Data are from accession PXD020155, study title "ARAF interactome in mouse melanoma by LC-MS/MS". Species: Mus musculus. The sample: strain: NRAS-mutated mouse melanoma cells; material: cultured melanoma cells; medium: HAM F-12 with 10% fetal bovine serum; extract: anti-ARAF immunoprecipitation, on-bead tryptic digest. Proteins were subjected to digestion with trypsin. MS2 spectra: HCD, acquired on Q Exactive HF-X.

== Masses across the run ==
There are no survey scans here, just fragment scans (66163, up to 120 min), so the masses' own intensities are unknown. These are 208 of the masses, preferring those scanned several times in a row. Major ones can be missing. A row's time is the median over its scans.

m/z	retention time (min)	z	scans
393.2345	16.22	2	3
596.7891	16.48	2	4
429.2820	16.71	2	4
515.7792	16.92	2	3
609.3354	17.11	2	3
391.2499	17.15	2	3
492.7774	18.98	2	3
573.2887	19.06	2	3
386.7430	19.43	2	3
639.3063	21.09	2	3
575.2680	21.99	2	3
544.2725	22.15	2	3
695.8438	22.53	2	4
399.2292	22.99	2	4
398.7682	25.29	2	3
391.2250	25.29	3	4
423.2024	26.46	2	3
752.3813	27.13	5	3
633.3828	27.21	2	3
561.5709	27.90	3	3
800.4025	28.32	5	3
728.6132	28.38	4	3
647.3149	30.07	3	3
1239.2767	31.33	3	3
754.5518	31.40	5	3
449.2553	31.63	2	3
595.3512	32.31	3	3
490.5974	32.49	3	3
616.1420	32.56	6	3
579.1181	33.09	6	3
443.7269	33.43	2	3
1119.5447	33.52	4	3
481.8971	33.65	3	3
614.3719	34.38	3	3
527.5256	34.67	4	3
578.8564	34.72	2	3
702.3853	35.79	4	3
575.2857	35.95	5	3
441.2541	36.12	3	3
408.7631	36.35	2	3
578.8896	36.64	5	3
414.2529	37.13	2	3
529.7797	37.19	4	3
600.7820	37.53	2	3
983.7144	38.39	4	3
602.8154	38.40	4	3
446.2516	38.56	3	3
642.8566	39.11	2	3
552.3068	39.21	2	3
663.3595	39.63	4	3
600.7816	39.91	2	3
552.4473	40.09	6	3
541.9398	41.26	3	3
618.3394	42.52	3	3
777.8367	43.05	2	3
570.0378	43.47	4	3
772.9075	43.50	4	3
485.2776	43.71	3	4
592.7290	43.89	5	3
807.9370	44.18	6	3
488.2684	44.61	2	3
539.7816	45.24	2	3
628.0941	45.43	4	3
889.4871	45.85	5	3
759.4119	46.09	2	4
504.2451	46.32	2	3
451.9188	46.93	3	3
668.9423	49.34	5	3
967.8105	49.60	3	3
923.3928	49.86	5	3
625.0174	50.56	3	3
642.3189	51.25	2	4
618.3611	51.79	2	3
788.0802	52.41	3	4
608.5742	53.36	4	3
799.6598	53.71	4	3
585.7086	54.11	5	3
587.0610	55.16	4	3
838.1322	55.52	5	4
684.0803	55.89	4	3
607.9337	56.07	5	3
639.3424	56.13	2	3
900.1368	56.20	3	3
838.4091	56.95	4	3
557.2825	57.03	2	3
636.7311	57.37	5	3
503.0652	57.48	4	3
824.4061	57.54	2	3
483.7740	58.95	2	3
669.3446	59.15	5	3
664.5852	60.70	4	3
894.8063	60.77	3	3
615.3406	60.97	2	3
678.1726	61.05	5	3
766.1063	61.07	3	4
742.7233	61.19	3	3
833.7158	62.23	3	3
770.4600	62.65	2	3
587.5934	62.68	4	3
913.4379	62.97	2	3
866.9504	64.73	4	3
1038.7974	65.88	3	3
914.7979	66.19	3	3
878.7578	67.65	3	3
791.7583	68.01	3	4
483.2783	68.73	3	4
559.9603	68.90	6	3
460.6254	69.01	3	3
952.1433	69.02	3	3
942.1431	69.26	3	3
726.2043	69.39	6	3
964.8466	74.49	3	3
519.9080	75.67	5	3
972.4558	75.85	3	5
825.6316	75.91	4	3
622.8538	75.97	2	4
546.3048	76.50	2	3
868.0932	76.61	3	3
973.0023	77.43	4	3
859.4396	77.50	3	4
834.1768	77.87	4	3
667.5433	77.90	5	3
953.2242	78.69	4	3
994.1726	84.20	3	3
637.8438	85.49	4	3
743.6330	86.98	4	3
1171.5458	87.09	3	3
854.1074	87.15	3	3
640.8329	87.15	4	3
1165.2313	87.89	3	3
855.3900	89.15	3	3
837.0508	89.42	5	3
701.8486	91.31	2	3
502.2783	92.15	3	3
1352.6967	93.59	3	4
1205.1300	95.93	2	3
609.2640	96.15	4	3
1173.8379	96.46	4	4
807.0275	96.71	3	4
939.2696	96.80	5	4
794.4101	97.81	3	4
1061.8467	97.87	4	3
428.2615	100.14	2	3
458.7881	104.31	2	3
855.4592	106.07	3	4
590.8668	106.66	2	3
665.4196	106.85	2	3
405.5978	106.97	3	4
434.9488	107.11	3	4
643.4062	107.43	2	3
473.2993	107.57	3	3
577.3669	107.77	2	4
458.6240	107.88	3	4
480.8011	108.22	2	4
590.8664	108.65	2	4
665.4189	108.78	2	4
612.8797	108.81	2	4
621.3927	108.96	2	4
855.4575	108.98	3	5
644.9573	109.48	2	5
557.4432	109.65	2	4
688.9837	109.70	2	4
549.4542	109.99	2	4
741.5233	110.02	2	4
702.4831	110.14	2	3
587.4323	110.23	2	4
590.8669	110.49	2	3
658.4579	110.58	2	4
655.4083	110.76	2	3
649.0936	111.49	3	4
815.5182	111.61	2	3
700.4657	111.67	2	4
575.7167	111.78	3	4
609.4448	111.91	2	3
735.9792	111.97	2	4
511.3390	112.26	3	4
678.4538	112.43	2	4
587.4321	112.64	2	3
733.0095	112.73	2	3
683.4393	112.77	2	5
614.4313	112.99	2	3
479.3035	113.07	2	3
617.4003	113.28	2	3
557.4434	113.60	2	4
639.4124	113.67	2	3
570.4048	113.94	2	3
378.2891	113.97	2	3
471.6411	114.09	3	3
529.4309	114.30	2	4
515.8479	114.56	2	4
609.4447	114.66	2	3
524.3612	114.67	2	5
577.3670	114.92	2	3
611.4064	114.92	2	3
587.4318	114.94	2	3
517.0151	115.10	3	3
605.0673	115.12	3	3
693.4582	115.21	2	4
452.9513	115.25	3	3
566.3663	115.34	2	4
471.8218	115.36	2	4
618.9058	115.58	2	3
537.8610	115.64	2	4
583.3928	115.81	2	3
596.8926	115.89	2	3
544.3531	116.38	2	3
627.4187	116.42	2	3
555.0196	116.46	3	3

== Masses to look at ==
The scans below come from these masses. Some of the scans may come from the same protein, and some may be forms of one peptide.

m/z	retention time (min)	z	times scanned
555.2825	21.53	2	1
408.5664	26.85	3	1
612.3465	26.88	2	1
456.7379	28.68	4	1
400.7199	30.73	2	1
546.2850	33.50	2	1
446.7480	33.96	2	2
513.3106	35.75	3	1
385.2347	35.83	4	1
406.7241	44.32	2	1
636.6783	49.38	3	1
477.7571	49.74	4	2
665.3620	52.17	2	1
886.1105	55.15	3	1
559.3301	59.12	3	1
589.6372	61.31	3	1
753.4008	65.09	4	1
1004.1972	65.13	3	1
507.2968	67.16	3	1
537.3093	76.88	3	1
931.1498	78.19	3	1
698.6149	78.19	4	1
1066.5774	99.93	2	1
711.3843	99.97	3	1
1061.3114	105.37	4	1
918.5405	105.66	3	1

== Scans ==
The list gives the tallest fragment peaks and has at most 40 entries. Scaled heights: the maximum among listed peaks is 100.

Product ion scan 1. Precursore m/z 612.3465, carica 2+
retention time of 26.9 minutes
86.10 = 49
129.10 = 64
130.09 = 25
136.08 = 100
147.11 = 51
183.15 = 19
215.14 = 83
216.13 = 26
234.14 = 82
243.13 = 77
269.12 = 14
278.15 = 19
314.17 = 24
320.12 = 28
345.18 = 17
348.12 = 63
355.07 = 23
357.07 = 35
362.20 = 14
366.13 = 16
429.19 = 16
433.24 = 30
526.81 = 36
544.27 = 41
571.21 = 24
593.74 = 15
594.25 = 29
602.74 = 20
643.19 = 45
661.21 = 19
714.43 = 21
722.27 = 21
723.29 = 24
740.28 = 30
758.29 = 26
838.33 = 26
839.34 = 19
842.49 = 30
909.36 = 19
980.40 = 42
Identified fragments: 714.43 = y7; 842.49 = y8; 526.81 = y10++; 269.12 = b3; 86.10 = immonium L/I
Ranked matches:
* GNPIQASGKVPR [90%]

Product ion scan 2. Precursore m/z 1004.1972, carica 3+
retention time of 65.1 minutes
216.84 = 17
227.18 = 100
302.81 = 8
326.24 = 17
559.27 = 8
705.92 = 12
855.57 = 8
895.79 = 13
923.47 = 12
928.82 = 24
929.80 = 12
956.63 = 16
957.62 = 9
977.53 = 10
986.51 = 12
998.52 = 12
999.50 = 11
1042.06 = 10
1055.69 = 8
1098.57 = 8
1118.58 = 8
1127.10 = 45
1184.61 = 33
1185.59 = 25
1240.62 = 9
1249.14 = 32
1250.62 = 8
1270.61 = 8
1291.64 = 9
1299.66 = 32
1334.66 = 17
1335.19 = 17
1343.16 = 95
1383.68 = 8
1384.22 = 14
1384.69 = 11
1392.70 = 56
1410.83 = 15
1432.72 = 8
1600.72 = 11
Identified fragments: 855.57 = y7; 956.63 = y8; 1055.69 = y9; 1410.83 = y12; 705.92 = y12++; 1098.57 = y19++; 1127.10 = y20++; 1184.61 = y21++; 1249.14 = y22++; 1299.66 = y23++; 1343.16 = y24++; 1392.70 = y25++; 227.18 = b2; 326.24 = b3; 1600.72 = b15; 1432.72 = b26++; 1118.58 = y20-NH3++; 1240.62 = y22-NH3++; 1334.66 = y24-NH3++; 1384.22 = y25-NH3++; 998.52 = precursor-NH3+++
Ranked matches:
* LLVSTEDGNENSRANPEEVTQVVRIIK [90%]

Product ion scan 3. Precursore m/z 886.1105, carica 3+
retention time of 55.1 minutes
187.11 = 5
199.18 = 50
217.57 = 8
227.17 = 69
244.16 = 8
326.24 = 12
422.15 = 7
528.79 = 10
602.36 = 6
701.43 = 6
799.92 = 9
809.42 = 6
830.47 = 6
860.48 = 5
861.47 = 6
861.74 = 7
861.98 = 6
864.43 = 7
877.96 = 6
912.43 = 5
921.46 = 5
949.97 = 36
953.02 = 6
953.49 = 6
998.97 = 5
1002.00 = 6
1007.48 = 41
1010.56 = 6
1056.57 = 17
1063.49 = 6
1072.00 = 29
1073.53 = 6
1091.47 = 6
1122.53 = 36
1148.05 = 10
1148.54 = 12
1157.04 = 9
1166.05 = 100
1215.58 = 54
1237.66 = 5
Compared with scan 2, the neutral mass is about 354.26 Da lighter. Shared peaks include scan 2's b2 and b3. Moved by the same mass, divided by the ion's charge: scan 2's y8 to 602.36 (y5 here), y9 to 701.43 (y6 here), y12 to 1056.57 (y9 here), y12++ to 528.79 (y9++ here), y19++ to 921.46 (y16++ here).
Identified fragments: 602.36 = y5; 701.43 = y6; 830.47 = y7; 1056.57 = y9; 528.79 = y9++; 799.92 = y14++; 864.43 = y15++; 921.46 = y16++; 949.97 = y17++; 1007.48 = y18++; 1072.00 = y19++; 1122.53 = y20++; 1166.05 = y21++; 1215.58 = y22++; 227.17 = b2; 326.24 = b3; 998.97 = y18-NH3++; 1063.49 = y19-NH3++; 1157.04 = y21-H2O++; 912.43 = b9-NH3; 199.18 = a2; 187.11 = internal-VS
Ranked matches:
* LLVSTEDGNENSRANPEEVTQVVR [99%]

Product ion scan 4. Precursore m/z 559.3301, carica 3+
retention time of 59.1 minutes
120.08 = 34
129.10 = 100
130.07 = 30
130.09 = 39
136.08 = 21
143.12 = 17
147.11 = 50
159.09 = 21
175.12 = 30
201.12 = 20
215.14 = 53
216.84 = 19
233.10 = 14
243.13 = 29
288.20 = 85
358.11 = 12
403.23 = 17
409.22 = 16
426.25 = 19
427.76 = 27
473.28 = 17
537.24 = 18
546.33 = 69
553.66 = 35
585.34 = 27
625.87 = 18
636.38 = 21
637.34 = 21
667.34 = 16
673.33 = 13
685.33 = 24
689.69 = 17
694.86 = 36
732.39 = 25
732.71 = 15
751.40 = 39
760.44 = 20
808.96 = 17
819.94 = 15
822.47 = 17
Identified fragments: 175.12 = y1; 426.25 = y4; 636.38 = y6; 822.47 = y7; 546.33 = y9++; 760.44 = y13++; 585.34 = b5; 427.76 = b7++; 625.87 = b10++; 409.22 = y4-NH3; 553.66 = precursor-NH3+++; 159.09 = immonium W
Ranked matches:
* RLVSELRWPIPGPR [90%]

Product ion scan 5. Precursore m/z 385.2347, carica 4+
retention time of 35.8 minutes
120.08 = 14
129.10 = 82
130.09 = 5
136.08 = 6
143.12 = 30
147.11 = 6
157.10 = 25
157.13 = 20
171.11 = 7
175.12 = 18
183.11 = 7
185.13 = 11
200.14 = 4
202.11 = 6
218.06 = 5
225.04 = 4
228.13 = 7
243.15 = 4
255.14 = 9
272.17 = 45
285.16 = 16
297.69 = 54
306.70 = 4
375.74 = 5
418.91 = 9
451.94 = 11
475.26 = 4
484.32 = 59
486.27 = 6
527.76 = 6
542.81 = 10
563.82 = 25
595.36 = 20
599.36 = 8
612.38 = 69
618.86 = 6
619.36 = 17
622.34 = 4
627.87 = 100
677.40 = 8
Identified fragments: 147.11 = y1; 486.27 = y9++; 542.81 = y10++; 599.36 = y11++; 627.87 = y12++; 418.91 = y12+++; 677.40 = y13++; 451.94 = y13+++; 185.13 = b2; 129.10 = y1-H2O; 130.09 = y1-NH3; 618.86 = y12-H2O++; 619.36 = y12-NH3++; 157.13 = a2; 228.13 = internal-AVG
Ranked matches:
* LAVGLIAGRRPEGTK [90%]

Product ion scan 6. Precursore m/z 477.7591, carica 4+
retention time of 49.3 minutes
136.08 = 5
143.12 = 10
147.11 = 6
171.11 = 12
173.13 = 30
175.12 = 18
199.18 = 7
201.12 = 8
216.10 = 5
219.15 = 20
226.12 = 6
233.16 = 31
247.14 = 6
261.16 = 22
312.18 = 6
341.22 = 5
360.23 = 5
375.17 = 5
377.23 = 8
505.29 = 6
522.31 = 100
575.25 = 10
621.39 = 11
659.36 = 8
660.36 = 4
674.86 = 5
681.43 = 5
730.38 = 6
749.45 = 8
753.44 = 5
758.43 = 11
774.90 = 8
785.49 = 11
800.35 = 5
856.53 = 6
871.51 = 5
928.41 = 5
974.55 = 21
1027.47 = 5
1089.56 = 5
Identified fragments: 175.12 = y1; 312.18 = y2; 522.31 = y4; 621.39 = y5; 749.45 = y6; 974.55 = y8; 1089.56 = y9; 674.86 = y11++; 774.90 = y13++; 261.16 = b2; 360.23 = b3; 505.29 = y4-NH3; 730.38 = y12-H2O++; 233.16 = a2; 143.12 = internal-VA-CO; 171.11 = internal-VA; 219.15 = internal-FV-CO; 226.12 = internal-PQ; 247.14 = internal-FV; 375.17 = internal-MKD
Ranked matches:
* IFVAEMKDPQQVPIHR [99%]

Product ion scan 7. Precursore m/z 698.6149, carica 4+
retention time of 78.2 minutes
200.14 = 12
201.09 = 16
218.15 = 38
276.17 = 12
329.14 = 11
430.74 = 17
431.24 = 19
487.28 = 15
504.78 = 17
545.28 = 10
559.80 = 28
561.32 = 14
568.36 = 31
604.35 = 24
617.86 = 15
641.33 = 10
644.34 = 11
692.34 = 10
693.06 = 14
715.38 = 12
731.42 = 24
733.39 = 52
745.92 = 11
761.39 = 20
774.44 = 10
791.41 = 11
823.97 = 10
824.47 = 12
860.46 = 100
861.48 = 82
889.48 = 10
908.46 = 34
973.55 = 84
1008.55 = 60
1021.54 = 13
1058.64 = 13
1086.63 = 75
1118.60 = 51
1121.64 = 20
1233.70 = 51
Identified fragments: 761.39 = y6; 908.46 = y7; 1021.54 = y8; 1118.60 = y9; 559.80 = y9++; 641.33 = y10++; 201.09 = b2; 329.14 = b3
Ranked matches:
* AEQLDGLQRGDLLTYPLFGENKWK [90%]
Another precursor seems to contribute: NRIAIYELLFKEGVMVAK (3+, m/z 698.73): 218.15 = y2; 568.36 = b5; 604.35 = y6; 731.42 = b6; 733.39 = y7; 860.46 = b7; 973.55 = b8; 1008.55 = y9; 1086.63 = b9; 1121.64 = y10; 1233.70 = b10

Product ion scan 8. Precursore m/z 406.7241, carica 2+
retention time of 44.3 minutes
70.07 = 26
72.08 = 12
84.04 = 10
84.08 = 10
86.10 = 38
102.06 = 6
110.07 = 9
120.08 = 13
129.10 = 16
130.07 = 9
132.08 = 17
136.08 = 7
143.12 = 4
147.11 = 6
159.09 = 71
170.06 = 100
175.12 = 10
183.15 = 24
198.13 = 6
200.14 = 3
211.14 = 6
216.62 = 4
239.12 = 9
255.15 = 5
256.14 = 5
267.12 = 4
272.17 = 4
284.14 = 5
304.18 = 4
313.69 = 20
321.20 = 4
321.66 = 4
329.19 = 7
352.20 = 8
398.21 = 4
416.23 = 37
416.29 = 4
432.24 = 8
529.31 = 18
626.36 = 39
Identified fragments: 175.12 = y1; 272.17 = y2; 329.19 = y3; 416.23 = y4; 529.31 = y5; 626.36 = y6; 313.69 = y6++; 284.14 = b2; 255.15 = y2-NH3; 256.14 = a2; 398.21 = precursor-NH3++; 183.15 = internal-PI-CO; 211.14 = internal-PI; 70.07 = immonium P; 86.10 = immonium L/I; 159.09 = immonium W
Ranked matches:
* WPISGPR [99%]

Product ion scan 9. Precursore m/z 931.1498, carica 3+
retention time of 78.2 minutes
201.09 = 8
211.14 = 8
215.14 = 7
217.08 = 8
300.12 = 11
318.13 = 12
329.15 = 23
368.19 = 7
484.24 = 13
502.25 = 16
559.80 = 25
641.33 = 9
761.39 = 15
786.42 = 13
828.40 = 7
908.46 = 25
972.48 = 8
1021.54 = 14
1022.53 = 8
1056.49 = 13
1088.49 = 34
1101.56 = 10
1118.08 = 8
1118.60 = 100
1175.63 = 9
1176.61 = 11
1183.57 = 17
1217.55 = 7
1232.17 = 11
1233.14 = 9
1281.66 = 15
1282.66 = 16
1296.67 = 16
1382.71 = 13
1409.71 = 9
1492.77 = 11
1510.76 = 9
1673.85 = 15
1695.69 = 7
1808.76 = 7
Same neutral mass as scan 7, at another charge and at about the same time. Recurring here: scan 7's b2, b3, y6, y7, y8, y9, y9++ and y10++.
Identified fragments: 761.39 = y6; 908.46 = y7; 1021.54 = y8; 1118.60 = y9; 559.80 = y9++; 1281.66 = y10; 641.33 = y10++; 1382.71 = y11; 1118.08 = y19++; 1175.63 = y20++; 1232.17 = y21++; 201.09 = b2; 329.15 = b3; 1183.57 = b11; 1296.67 = b12; 1409.71 = b13; 1510.76 = b14; 1673.85 = b15; 1101.56 = y9-NH3; 1492.77 = b14-H2O; 211.14 = internal-PL; 215.14 = internal-LT; 1282.66 = y10 M+1
Ranked matches:
* AEQLDGLQRGDLLTYPLFGENKWK [99%]

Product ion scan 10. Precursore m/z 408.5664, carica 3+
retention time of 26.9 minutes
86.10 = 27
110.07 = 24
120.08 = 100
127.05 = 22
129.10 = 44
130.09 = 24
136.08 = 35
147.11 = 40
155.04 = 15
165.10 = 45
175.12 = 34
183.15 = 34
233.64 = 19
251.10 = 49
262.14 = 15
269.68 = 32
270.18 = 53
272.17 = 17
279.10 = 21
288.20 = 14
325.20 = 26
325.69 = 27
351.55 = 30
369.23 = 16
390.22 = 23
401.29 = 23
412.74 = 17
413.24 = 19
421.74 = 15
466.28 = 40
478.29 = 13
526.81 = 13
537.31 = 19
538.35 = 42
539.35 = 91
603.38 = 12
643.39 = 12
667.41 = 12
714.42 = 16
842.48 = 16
The same neutral mass as scan 1, in a different charge state and at about the same time. The peaks in common include that scan's y7, y8 and y10++.
Identified fragments: 175.12 = y1; 272.17 = y2; 643.39 = y6; 714.42 = y7; 842.48 = y8; 421.74 = y8++; 478.29 = y9++; 526.81 = y10++; 351.55 = y10+++; 412.74 = y8-H2O++; 413.24 = y8-NH3++; 155.04 = b2-NH3; 86.10 = immonium L/I
Ranked matches:
* GNPIQASGKVPR [99%]

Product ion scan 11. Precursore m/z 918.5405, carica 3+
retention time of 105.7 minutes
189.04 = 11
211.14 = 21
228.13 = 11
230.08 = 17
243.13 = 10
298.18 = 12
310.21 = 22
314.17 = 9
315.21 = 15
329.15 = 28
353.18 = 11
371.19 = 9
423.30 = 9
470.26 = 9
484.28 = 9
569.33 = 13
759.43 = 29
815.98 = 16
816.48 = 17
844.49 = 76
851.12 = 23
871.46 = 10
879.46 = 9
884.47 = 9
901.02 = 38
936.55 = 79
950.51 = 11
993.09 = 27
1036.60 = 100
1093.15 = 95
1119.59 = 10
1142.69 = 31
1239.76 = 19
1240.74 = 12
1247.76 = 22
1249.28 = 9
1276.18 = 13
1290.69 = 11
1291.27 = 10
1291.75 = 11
Identified fragments: 759.43 = y13++; 815.98 = y14++; 844.49 = y15++; 901.02 = y16++; 936.55 = y17++; 993.09 = y18++; 1036.60 = y19++; 1093.15 = y20++; 1142.69 = y21++; 1291.27 = y24++; 470.26 = b5; 569.33 = b6; 1290.69 = y11-NH3; 211.14 = internal-PL; 243.13 = internal-EI; 298.18 = internal-SPL; 310.21 = internal-PLV; 816.48 = y14++ M+1
Ranked matches:
* TASPLVISIALGLPIPEIRWPISGPR [90%]

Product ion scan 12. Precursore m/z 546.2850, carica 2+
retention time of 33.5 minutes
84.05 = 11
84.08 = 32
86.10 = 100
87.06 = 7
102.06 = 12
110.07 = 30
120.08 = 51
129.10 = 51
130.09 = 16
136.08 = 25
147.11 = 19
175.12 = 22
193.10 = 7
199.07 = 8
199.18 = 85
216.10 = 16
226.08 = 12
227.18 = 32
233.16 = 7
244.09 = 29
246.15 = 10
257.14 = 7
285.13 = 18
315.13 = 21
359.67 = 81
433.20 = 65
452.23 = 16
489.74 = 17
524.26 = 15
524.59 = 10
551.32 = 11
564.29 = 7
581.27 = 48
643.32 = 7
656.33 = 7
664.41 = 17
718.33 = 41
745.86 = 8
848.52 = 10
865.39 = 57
Identified fragments: 175.12 = y1; 452.23 = y3; 581.27 = y4; 718.33 = y5; 359.67 = y5++; 865.39 = y6; 433.20 = y6++; 489.74 = y7++; 227.18 = b2; 199.18 = a2; 216.10 = internal-EN-CO; 226.08 = internal-EN-H2O; 244.09 = internal-EN; 257.14 = internal-FH-CO; 285.13 = internal-FH; 84.05 = immonium E-H2O; 86.10 = immonium L/I; 87.06 = immonium N; 102.06 = immonium E; 110.07 = immonium H; 120.08 = immonium F; 136.08 = immonium Y
Ranked matches:
* IIFHENYR [99%]

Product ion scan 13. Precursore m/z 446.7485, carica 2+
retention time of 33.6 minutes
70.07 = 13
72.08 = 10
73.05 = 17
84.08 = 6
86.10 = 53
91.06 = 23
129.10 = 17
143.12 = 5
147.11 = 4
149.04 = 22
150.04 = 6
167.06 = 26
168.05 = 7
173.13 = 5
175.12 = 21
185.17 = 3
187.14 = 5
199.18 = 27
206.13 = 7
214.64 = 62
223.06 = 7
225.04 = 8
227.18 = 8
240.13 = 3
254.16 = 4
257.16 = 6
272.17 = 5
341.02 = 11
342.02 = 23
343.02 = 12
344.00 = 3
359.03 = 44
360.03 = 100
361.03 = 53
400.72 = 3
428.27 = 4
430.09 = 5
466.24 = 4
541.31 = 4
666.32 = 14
Identified fragments: 175.12 = y1; 466.24 = y3; 666.32 = y5; 227.18 = b2; 199.18 = a2; 86.10 = immonium L/I
Ranked matches:
* LLAEYQR [80%]

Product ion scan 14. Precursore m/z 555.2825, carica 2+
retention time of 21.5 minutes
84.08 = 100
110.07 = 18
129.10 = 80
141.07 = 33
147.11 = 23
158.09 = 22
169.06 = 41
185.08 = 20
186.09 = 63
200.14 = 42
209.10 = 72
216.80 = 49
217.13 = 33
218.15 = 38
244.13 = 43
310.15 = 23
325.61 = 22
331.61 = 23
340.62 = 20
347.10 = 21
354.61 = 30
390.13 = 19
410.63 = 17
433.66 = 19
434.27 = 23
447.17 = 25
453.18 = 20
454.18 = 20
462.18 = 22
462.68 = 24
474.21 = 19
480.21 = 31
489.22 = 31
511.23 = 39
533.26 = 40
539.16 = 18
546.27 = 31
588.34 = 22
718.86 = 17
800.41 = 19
Identified fragments: 147.11 = y1; 588.34 = y6; 800.41 = y8; 209.10 = b2; 310.15 = b3; 129.10 = y1-H2O; 84.08 = immonium K-NH3; 110.07 = immonium H
Ranked matches:
* AHTPDPASVSK [90%]

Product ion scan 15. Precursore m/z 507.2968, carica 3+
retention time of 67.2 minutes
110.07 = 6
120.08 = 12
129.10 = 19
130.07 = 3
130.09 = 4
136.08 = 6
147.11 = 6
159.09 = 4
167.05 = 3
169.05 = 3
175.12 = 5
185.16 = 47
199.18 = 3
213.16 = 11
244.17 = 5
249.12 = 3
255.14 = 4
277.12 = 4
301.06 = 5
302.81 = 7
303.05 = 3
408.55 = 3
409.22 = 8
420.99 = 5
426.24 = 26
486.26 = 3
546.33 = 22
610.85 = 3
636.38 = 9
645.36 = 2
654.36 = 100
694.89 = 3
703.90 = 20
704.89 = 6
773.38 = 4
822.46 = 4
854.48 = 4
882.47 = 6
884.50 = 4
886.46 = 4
Compared with scan 4, this peptide measures about 156.10 Da lighter. Recurring here: that scan's y1, y4, y6, y7 and y9++.
Identified fragments: 175.12 = y1; 426.24 = y4; 636.38 = y6; 822.46 = y7; 546.33 = y9++; 610.85 = y10++; 654.36 = y11++; 703.90 = y12++; 213.16 = b2; 884.50 = b7; 255.14 = y2-NH3; 409.22 = y4-NH3; 645.36 = y11-H2O++; 694.89 = y12-H2O++; 185.16 = a2; 486.26 = internal-SELR; 159.09 = immonium W
Ranked matches:
* LVSELRWPIPGPR [99%]

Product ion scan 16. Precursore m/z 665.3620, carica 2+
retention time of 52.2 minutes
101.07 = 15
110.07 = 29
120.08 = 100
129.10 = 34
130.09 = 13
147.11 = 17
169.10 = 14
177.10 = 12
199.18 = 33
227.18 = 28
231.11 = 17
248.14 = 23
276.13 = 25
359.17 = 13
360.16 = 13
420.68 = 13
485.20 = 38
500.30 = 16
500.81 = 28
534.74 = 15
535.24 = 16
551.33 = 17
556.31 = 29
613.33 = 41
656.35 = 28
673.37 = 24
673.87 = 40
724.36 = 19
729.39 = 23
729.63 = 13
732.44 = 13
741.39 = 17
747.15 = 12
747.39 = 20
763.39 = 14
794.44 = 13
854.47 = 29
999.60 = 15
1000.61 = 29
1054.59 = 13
Identified fragments: 147.11 = y1; 556.31 = y6; 613.33 = y7; 741.39 = y8; 854.47 = y9; 1054.59 = y11; 276.13 = b2; 129.10 = y1-H2O; 130.09 = y1-NH3; 724.36 = y8-NH3; 359.17 = b3-H2O; 360.16 = b3-NH3; 101.07 = a1; 248.14 = a2; 656.35 = precursor-H2O++; 120.08 = immonium F
Ranked matches:
* QFTVIQGPPGTGK [99%]

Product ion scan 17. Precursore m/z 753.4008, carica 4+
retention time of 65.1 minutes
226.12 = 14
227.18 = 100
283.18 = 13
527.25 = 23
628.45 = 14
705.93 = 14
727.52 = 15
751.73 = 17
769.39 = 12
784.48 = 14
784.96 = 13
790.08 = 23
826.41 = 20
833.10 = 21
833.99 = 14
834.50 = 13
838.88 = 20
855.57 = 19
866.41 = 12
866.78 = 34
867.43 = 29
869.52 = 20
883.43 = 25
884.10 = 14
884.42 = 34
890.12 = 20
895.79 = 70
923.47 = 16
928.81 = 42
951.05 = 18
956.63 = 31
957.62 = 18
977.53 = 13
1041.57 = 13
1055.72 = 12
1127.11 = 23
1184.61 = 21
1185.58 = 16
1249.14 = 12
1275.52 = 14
Same neutral mass as scan 2, at another charge and at about the same time. Recurring here: scan 2's b2, y7, y8, y12++, y20++, y21++ and y22++.
Identified fragments: 628.45 = y5; 727.52 = y6; 855.57 = y7; 956.63 = y8; 705.93 = y12++; 1041.57 = y18++; 1127.11 = y20++; 751.73 = y20+++; 1184.61 = y21++; 790.08 = y21+++; 1249.14 = y22++; 833.10 = y22+++; 866.78 = y23+++; 895.79 = y24+++; 928.81 = y25+++; 227.18 = b2
Ranked matches:
* LLVSTEDGNENSRANPEEVTQVVRIIK [90%]

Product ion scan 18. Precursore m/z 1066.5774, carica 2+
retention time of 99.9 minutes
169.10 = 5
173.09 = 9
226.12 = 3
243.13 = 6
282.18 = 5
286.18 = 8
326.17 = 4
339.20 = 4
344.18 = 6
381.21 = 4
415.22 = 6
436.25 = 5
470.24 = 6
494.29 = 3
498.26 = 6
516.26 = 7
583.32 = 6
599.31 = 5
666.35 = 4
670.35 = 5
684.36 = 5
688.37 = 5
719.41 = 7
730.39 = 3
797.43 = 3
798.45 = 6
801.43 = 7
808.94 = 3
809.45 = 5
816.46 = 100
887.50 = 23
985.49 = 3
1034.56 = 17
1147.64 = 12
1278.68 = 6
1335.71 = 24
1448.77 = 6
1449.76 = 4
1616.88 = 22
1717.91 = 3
Identified fragments: 381.21 = y3; 494.29 = y4; 719.41 = y7; 816.46 = y8; 887.50 = y9; 1034.56 = y10; 1147.64 = y11; 1278.68 = y12; 1335.71 = y13; 1448.77 = y14; 1616.88 = y16; 808.94 = y16++; 1717.91 = y17; 173.09 = b2; 286.18 = b3; 415.22 = b4; 516.26 = b5; 684.36 = b7; 797.43 = b8; 985.49 = b10; 498.26 = b5-H2O; 666.35 = b7-H2O; 169.10 = internal-PA; 226.12 = internal-PGA; 243.13 = internal-LE; 282.18 = internal-PAL; 326.17 = internal-LET-H2O; 339.20 = internal-PALG; 344.18 = internal-LET; 436.25 = internal-PPGAL; 470.24 = internal-PALGM; 583.32 = internal-PALGML; 599.31 = internal-PPGALY
Ranked matches:
* TALETPALGMLFAPPGALYAK [99%]

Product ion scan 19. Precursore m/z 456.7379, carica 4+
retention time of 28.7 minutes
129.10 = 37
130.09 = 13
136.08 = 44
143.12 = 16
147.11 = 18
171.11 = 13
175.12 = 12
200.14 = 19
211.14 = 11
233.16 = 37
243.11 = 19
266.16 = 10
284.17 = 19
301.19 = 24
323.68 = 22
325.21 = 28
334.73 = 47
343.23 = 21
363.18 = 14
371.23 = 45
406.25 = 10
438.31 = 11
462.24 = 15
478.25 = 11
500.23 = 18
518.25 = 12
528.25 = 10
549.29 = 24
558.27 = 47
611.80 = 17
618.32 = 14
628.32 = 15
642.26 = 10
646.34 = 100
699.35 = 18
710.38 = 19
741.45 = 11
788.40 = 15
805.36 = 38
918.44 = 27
Identified fragments: 147.11 = y1; 284.17 = y2; 478.25 = y4; 549.29 = y5; 646.34 = y6; 323.68 = y6++; 788.40 = b6; 129.10 = y1-H2O; 130.09 = y1-NH3; 266.16 = y2-H2O; 233.16 = a2; 363.18 = internal-PAGH; 500.23 = internal-PAGHH; 528.25 = internal-ERQN; 136.08 = immonium Y
Ranked matches:
* FLERQNYNIPAGHHK [90%]

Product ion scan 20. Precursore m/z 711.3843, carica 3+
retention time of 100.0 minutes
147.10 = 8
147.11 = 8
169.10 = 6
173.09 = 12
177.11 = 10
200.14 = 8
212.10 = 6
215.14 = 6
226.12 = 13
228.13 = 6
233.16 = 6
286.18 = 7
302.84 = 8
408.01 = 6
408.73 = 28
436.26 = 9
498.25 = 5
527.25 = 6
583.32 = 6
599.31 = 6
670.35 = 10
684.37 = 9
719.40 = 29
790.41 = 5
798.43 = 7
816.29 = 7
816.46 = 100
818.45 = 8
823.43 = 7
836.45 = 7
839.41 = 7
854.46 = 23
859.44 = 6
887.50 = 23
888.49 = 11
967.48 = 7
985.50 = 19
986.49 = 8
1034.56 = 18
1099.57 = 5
The same neutral mass as scan 18, in a different charge state and at about the same time. The peaks in common include that scan's b2, b3, b10, y7, y8, y9 and y10.
Identified fragments: 147.11 = y1; 719.40 = y7; 816.46 = y8; 408.73 = y8++; 887.50 = y9; 1034.56 = y10; 173.09 = b2; 286.18 = b3; 854.46 = b9; 985.50 = b10; 200.14 = y2-H2O; 498.25 = b5-H2O; 836.45 = b9-H2O; 967.48 = b10-H2O; 169.10 = internal-PA; 226.12 = internal-PGA; 436.26 = internal-PPGAL; 583.32 = internal-PALGML; 599.31 = internal-PPGALY
Ranked matches:
* TALETPALGMLFAPPGALYAK [99%]

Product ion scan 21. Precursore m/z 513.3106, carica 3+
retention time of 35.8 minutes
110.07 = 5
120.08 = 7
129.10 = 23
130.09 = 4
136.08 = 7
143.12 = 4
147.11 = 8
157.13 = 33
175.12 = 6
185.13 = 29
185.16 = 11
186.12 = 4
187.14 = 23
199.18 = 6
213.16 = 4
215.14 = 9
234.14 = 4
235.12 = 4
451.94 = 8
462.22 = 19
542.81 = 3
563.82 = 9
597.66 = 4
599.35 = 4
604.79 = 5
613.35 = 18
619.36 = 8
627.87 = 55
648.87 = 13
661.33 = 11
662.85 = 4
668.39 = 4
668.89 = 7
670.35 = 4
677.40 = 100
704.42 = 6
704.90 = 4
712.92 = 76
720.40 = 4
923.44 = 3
The same neutral mass as scan 5, at another charge and at about the same time. The peaks in common include that scan's b2, y1, y10++, y11++, y12++, y13++ and y13+++.
Identified fragments: 147.11 = y1; 542.81 = y10++; 599.35 = y11++; 627.87 = y12++; 677.40 = y13++; 451.94 = y13+++; 712.92 = y14++; 185.13 = b2; 129.10 = y1-H2O; 130.09 = y1-NH3; 670.35 = y6-NH3; 619.36 = y12-NH3++; 668.39 = y13-H2O++; 668.89 = y13-NH3++; 157.13 = a2
Ranked matches:
* LAVGLIAGRRPEGTK [90%]

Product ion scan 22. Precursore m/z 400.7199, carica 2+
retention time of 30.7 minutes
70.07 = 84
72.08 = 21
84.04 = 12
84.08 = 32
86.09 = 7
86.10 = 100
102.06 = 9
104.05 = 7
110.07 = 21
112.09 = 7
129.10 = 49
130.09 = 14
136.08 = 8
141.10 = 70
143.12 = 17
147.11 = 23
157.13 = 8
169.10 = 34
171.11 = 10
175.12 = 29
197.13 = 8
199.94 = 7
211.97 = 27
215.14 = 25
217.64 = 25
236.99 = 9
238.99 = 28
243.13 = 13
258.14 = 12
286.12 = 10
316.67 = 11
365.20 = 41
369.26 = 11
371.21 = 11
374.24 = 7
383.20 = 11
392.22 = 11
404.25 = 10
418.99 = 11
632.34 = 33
Identified fragments: 147.11 = y1; 404.25 = y4; 632.34 = y6; 316.67 = y6++; 365.20 = y7++; 169.10 = b2; 129.10 = y1-H2O; 130.09 = y1-NH3; 141.10 = a2; 143.12 = internal-GL-CO; 171.11 = internal-GL; 258.14 = internal-GLS; 286.12 = internal-PMG; 70.07 = immonium P; 84.08 = immonium K-NH3; 86.10 = immonium L/I; 104.05 = immonium M
Ranked matches:
* APPMGLSK [95%]

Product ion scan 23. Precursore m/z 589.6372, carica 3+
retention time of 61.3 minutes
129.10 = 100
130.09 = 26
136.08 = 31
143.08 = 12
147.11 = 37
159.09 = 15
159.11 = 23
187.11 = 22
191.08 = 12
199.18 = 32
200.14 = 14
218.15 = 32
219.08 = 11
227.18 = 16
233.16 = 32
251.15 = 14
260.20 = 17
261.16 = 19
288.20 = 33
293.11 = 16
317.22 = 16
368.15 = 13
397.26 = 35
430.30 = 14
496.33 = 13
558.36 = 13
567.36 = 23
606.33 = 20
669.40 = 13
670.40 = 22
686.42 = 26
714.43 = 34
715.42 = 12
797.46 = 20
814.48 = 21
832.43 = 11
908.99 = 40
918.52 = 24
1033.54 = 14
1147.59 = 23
Identified fragments: 147.11 = y1; 218.15 = y2; 317.22 = y3; 159.11 = y3++; 430.30 = y4; 558.36 = y5; 686.42 = y6; 814.48 = y7; 261.16 = b2; 129.10 = y1-H2O; 130.09 = y1-NH3; 200.14 = y2-H2O; 669.40 = y6-NH3; 797.46 = y7-NH3; 233.16 = a2; 136.08 = immonium Y
Ranked matches:
* FLYEEEAAQQQLVAK [99%]
Another precursor seems to contribute: VSMSSQNDGFFAVHLK (3+, m/z 589.62): 187.11 = b2; 260.20 = y2; 397.26 = y3; 496.33 = y4; 567.36 = y5; 714.43 = y6; 918.52 = y8; 1033.54 = y9; 1147.59 = y10

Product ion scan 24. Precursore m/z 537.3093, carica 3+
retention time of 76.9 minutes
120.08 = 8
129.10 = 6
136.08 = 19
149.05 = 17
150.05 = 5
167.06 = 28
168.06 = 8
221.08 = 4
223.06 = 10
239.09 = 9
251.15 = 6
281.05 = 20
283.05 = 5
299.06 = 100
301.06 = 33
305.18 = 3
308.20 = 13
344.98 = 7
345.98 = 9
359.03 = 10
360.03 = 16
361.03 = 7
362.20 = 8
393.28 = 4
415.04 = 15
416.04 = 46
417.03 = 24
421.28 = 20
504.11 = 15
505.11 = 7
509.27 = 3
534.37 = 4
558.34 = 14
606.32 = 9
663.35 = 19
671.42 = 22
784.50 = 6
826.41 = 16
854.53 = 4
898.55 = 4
Identified fragments: 305.18 = y3; 362.20 = y4; 509.27 = y5; 606.32 = y6; 663.35 = y7; 826.41 = y8; 251.15 = b2; 558.34 = b5; 671.42 = b6; 784.50 = b7; 129.10 = y1-H2O; 308.20 = internal-IPP; 421.28 = internal-IPPL; 534.37 = internal-PPLLI; 120.08 = immonium F; 136.08 = immonium Y
Ranked matches:
* HIPPLLIYGPFGTGK [99%]

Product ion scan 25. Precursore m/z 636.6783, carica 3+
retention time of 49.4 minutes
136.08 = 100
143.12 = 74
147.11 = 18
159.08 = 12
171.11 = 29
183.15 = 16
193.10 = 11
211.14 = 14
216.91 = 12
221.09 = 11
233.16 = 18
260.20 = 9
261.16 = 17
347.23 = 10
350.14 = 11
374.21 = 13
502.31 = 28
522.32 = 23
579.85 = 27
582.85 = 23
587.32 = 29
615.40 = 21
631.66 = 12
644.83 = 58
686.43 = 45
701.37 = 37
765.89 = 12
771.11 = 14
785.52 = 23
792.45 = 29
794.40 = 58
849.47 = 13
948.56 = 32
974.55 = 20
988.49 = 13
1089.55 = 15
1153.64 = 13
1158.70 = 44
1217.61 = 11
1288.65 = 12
Same neutral mass as scan 6, at another charge and at about the same time. The peaks in common include that scan's b2, y4 and y8.
Identified fragments: 522.32 = y4; 974.55 = y8; 261.16 = b2; 765.89 = y13-H2O++; 233.16 = a2
Ranked matches:
* IFVAEMKDPQQVPIHR [60%]

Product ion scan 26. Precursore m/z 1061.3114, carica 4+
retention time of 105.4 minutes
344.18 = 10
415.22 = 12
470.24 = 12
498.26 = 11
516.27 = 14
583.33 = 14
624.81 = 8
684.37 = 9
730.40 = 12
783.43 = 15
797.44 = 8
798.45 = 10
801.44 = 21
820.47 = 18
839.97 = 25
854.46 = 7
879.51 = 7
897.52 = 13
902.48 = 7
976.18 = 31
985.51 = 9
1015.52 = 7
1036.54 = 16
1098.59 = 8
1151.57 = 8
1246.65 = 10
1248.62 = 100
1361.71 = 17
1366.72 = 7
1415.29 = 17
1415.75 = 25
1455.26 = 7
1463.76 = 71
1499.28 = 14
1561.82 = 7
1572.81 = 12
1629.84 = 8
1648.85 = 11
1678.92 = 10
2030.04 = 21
Compared with scan 18, this peptide measures about 2110.08 Da heavier. The peaks in common include that scan's b4, b5, b8 and b10.
Identified fragments: 820.47 = y7; 1036.54 = y9; 1151.57 = y10; 1248.62 = y11; 624.81 = y11++; 1361.71 = y12; 1561.82 = y14; 1648.85 = y15; 2030.04 = y18; 1015.52 = y18++; 1366.72 = y25++; 976.18 = y27+++; 1499.28 = y28++; 415.22 = b4; 516.27 = b5; 797.44 = b8; 854.46 = b9; 985.51 = b10; 1098.59 = b11; 1455.26 = y27-NH3++; 498.26 = b5-H2O; 344.18 = internal-LET; 470.24 = internal-PALGM; 583.33 = internal-PALGML
Ranked matches:
* TALETPALGMLFAPPGALYAKVPFHSSLLPDTDQGFLLSR [90%]

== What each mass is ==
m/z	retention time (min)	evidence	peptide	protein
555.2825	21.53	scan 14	AHTPDPASVSK	Helz2
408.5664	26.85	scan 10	GNPIQASGKVPR	Helz2
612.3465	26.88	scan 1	GNPIQASGKVPR	Helz2
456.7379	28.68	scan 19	FLERQNYNIPAGHHK	Helz2
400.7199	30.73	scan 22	APPMGLSK	Helz2
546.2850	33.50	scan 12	IIFHENYR	Helz2
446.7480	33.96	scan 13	LLAEYQR (uncertain)	Helz2, if the peptide is right
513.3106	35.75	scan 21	LAVGLIAGRRPEGTK	Helz2
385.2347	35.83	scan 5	LAVGLIAGRRPEGTK	Helz2
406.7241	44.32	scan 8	WPISGPR	Helz2
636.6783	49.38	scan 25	IFVAEMKDPQQVPIHR (uncertain)	Helz2, if the peptide is right
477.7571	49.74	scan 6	IFVAEMKDPQQVPIHR	Helz2
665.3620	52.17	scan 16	QFTVIQGPPGTGK	Helz2
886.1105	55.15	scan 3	LLVSTEDGNENSRANPEEVTQVVR	Helz2
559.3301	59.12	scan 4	RLVSELRWPIPGPR	Helz2
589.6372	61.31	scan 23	FLYEEEAAQQQLVAK	Helz2
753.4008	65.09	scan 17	LLVSTEDGNENSRANPEEVTQVVRIIK	Helz2
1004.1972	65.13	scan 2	LLVSTEDGNENSRANPEEVTQVVRIIK	Helz2
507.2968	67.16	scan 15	LVSELRWPIPGPR	Helz2
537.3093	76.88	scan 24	HIPPLLIYGPFGTGK	Helz2
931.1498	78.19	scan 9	AEQLDGLQRGDLLTYPLFGENKWK	Helz2
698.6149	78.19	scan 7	AEQLDGLQRGDLLTYPLFGENKWK	Helz2
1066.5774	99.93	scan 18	TALETPALGMLFAPPGALYAK	Helz2
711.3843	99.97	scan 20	TALETPALGMLFAPPGALYAK	Helz2
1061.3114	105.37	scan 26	TALETPALGMLFAPPGALYAKVPFHSSLLPDTDQGFLLSR	Helz2
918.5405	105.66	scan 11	TASPLVISIALGLPIPEIRWPISGPR	Helz2

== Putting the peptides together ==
- Scans 1, 2, 3, 4, 5, 6, 7, 8, 9, 10, 11, 12, 14, 15, 16, 17, 18, 19, 20, 21, 22, 23, 24 and 26: 19 peptides of 3'-5' exoribonuclease HELZ2 (Helz2, E9QAM5). These scans cover residues 252-275, 327-334, 595-609, 620-659, 767-796, 983-990, 1008-1019, 1459-1474, 1541-1551, 2349-2388, 2434-2448, 2464-2476 and 2777-2803 of its 2947 residues. Scans 13 and 25 may belong here too.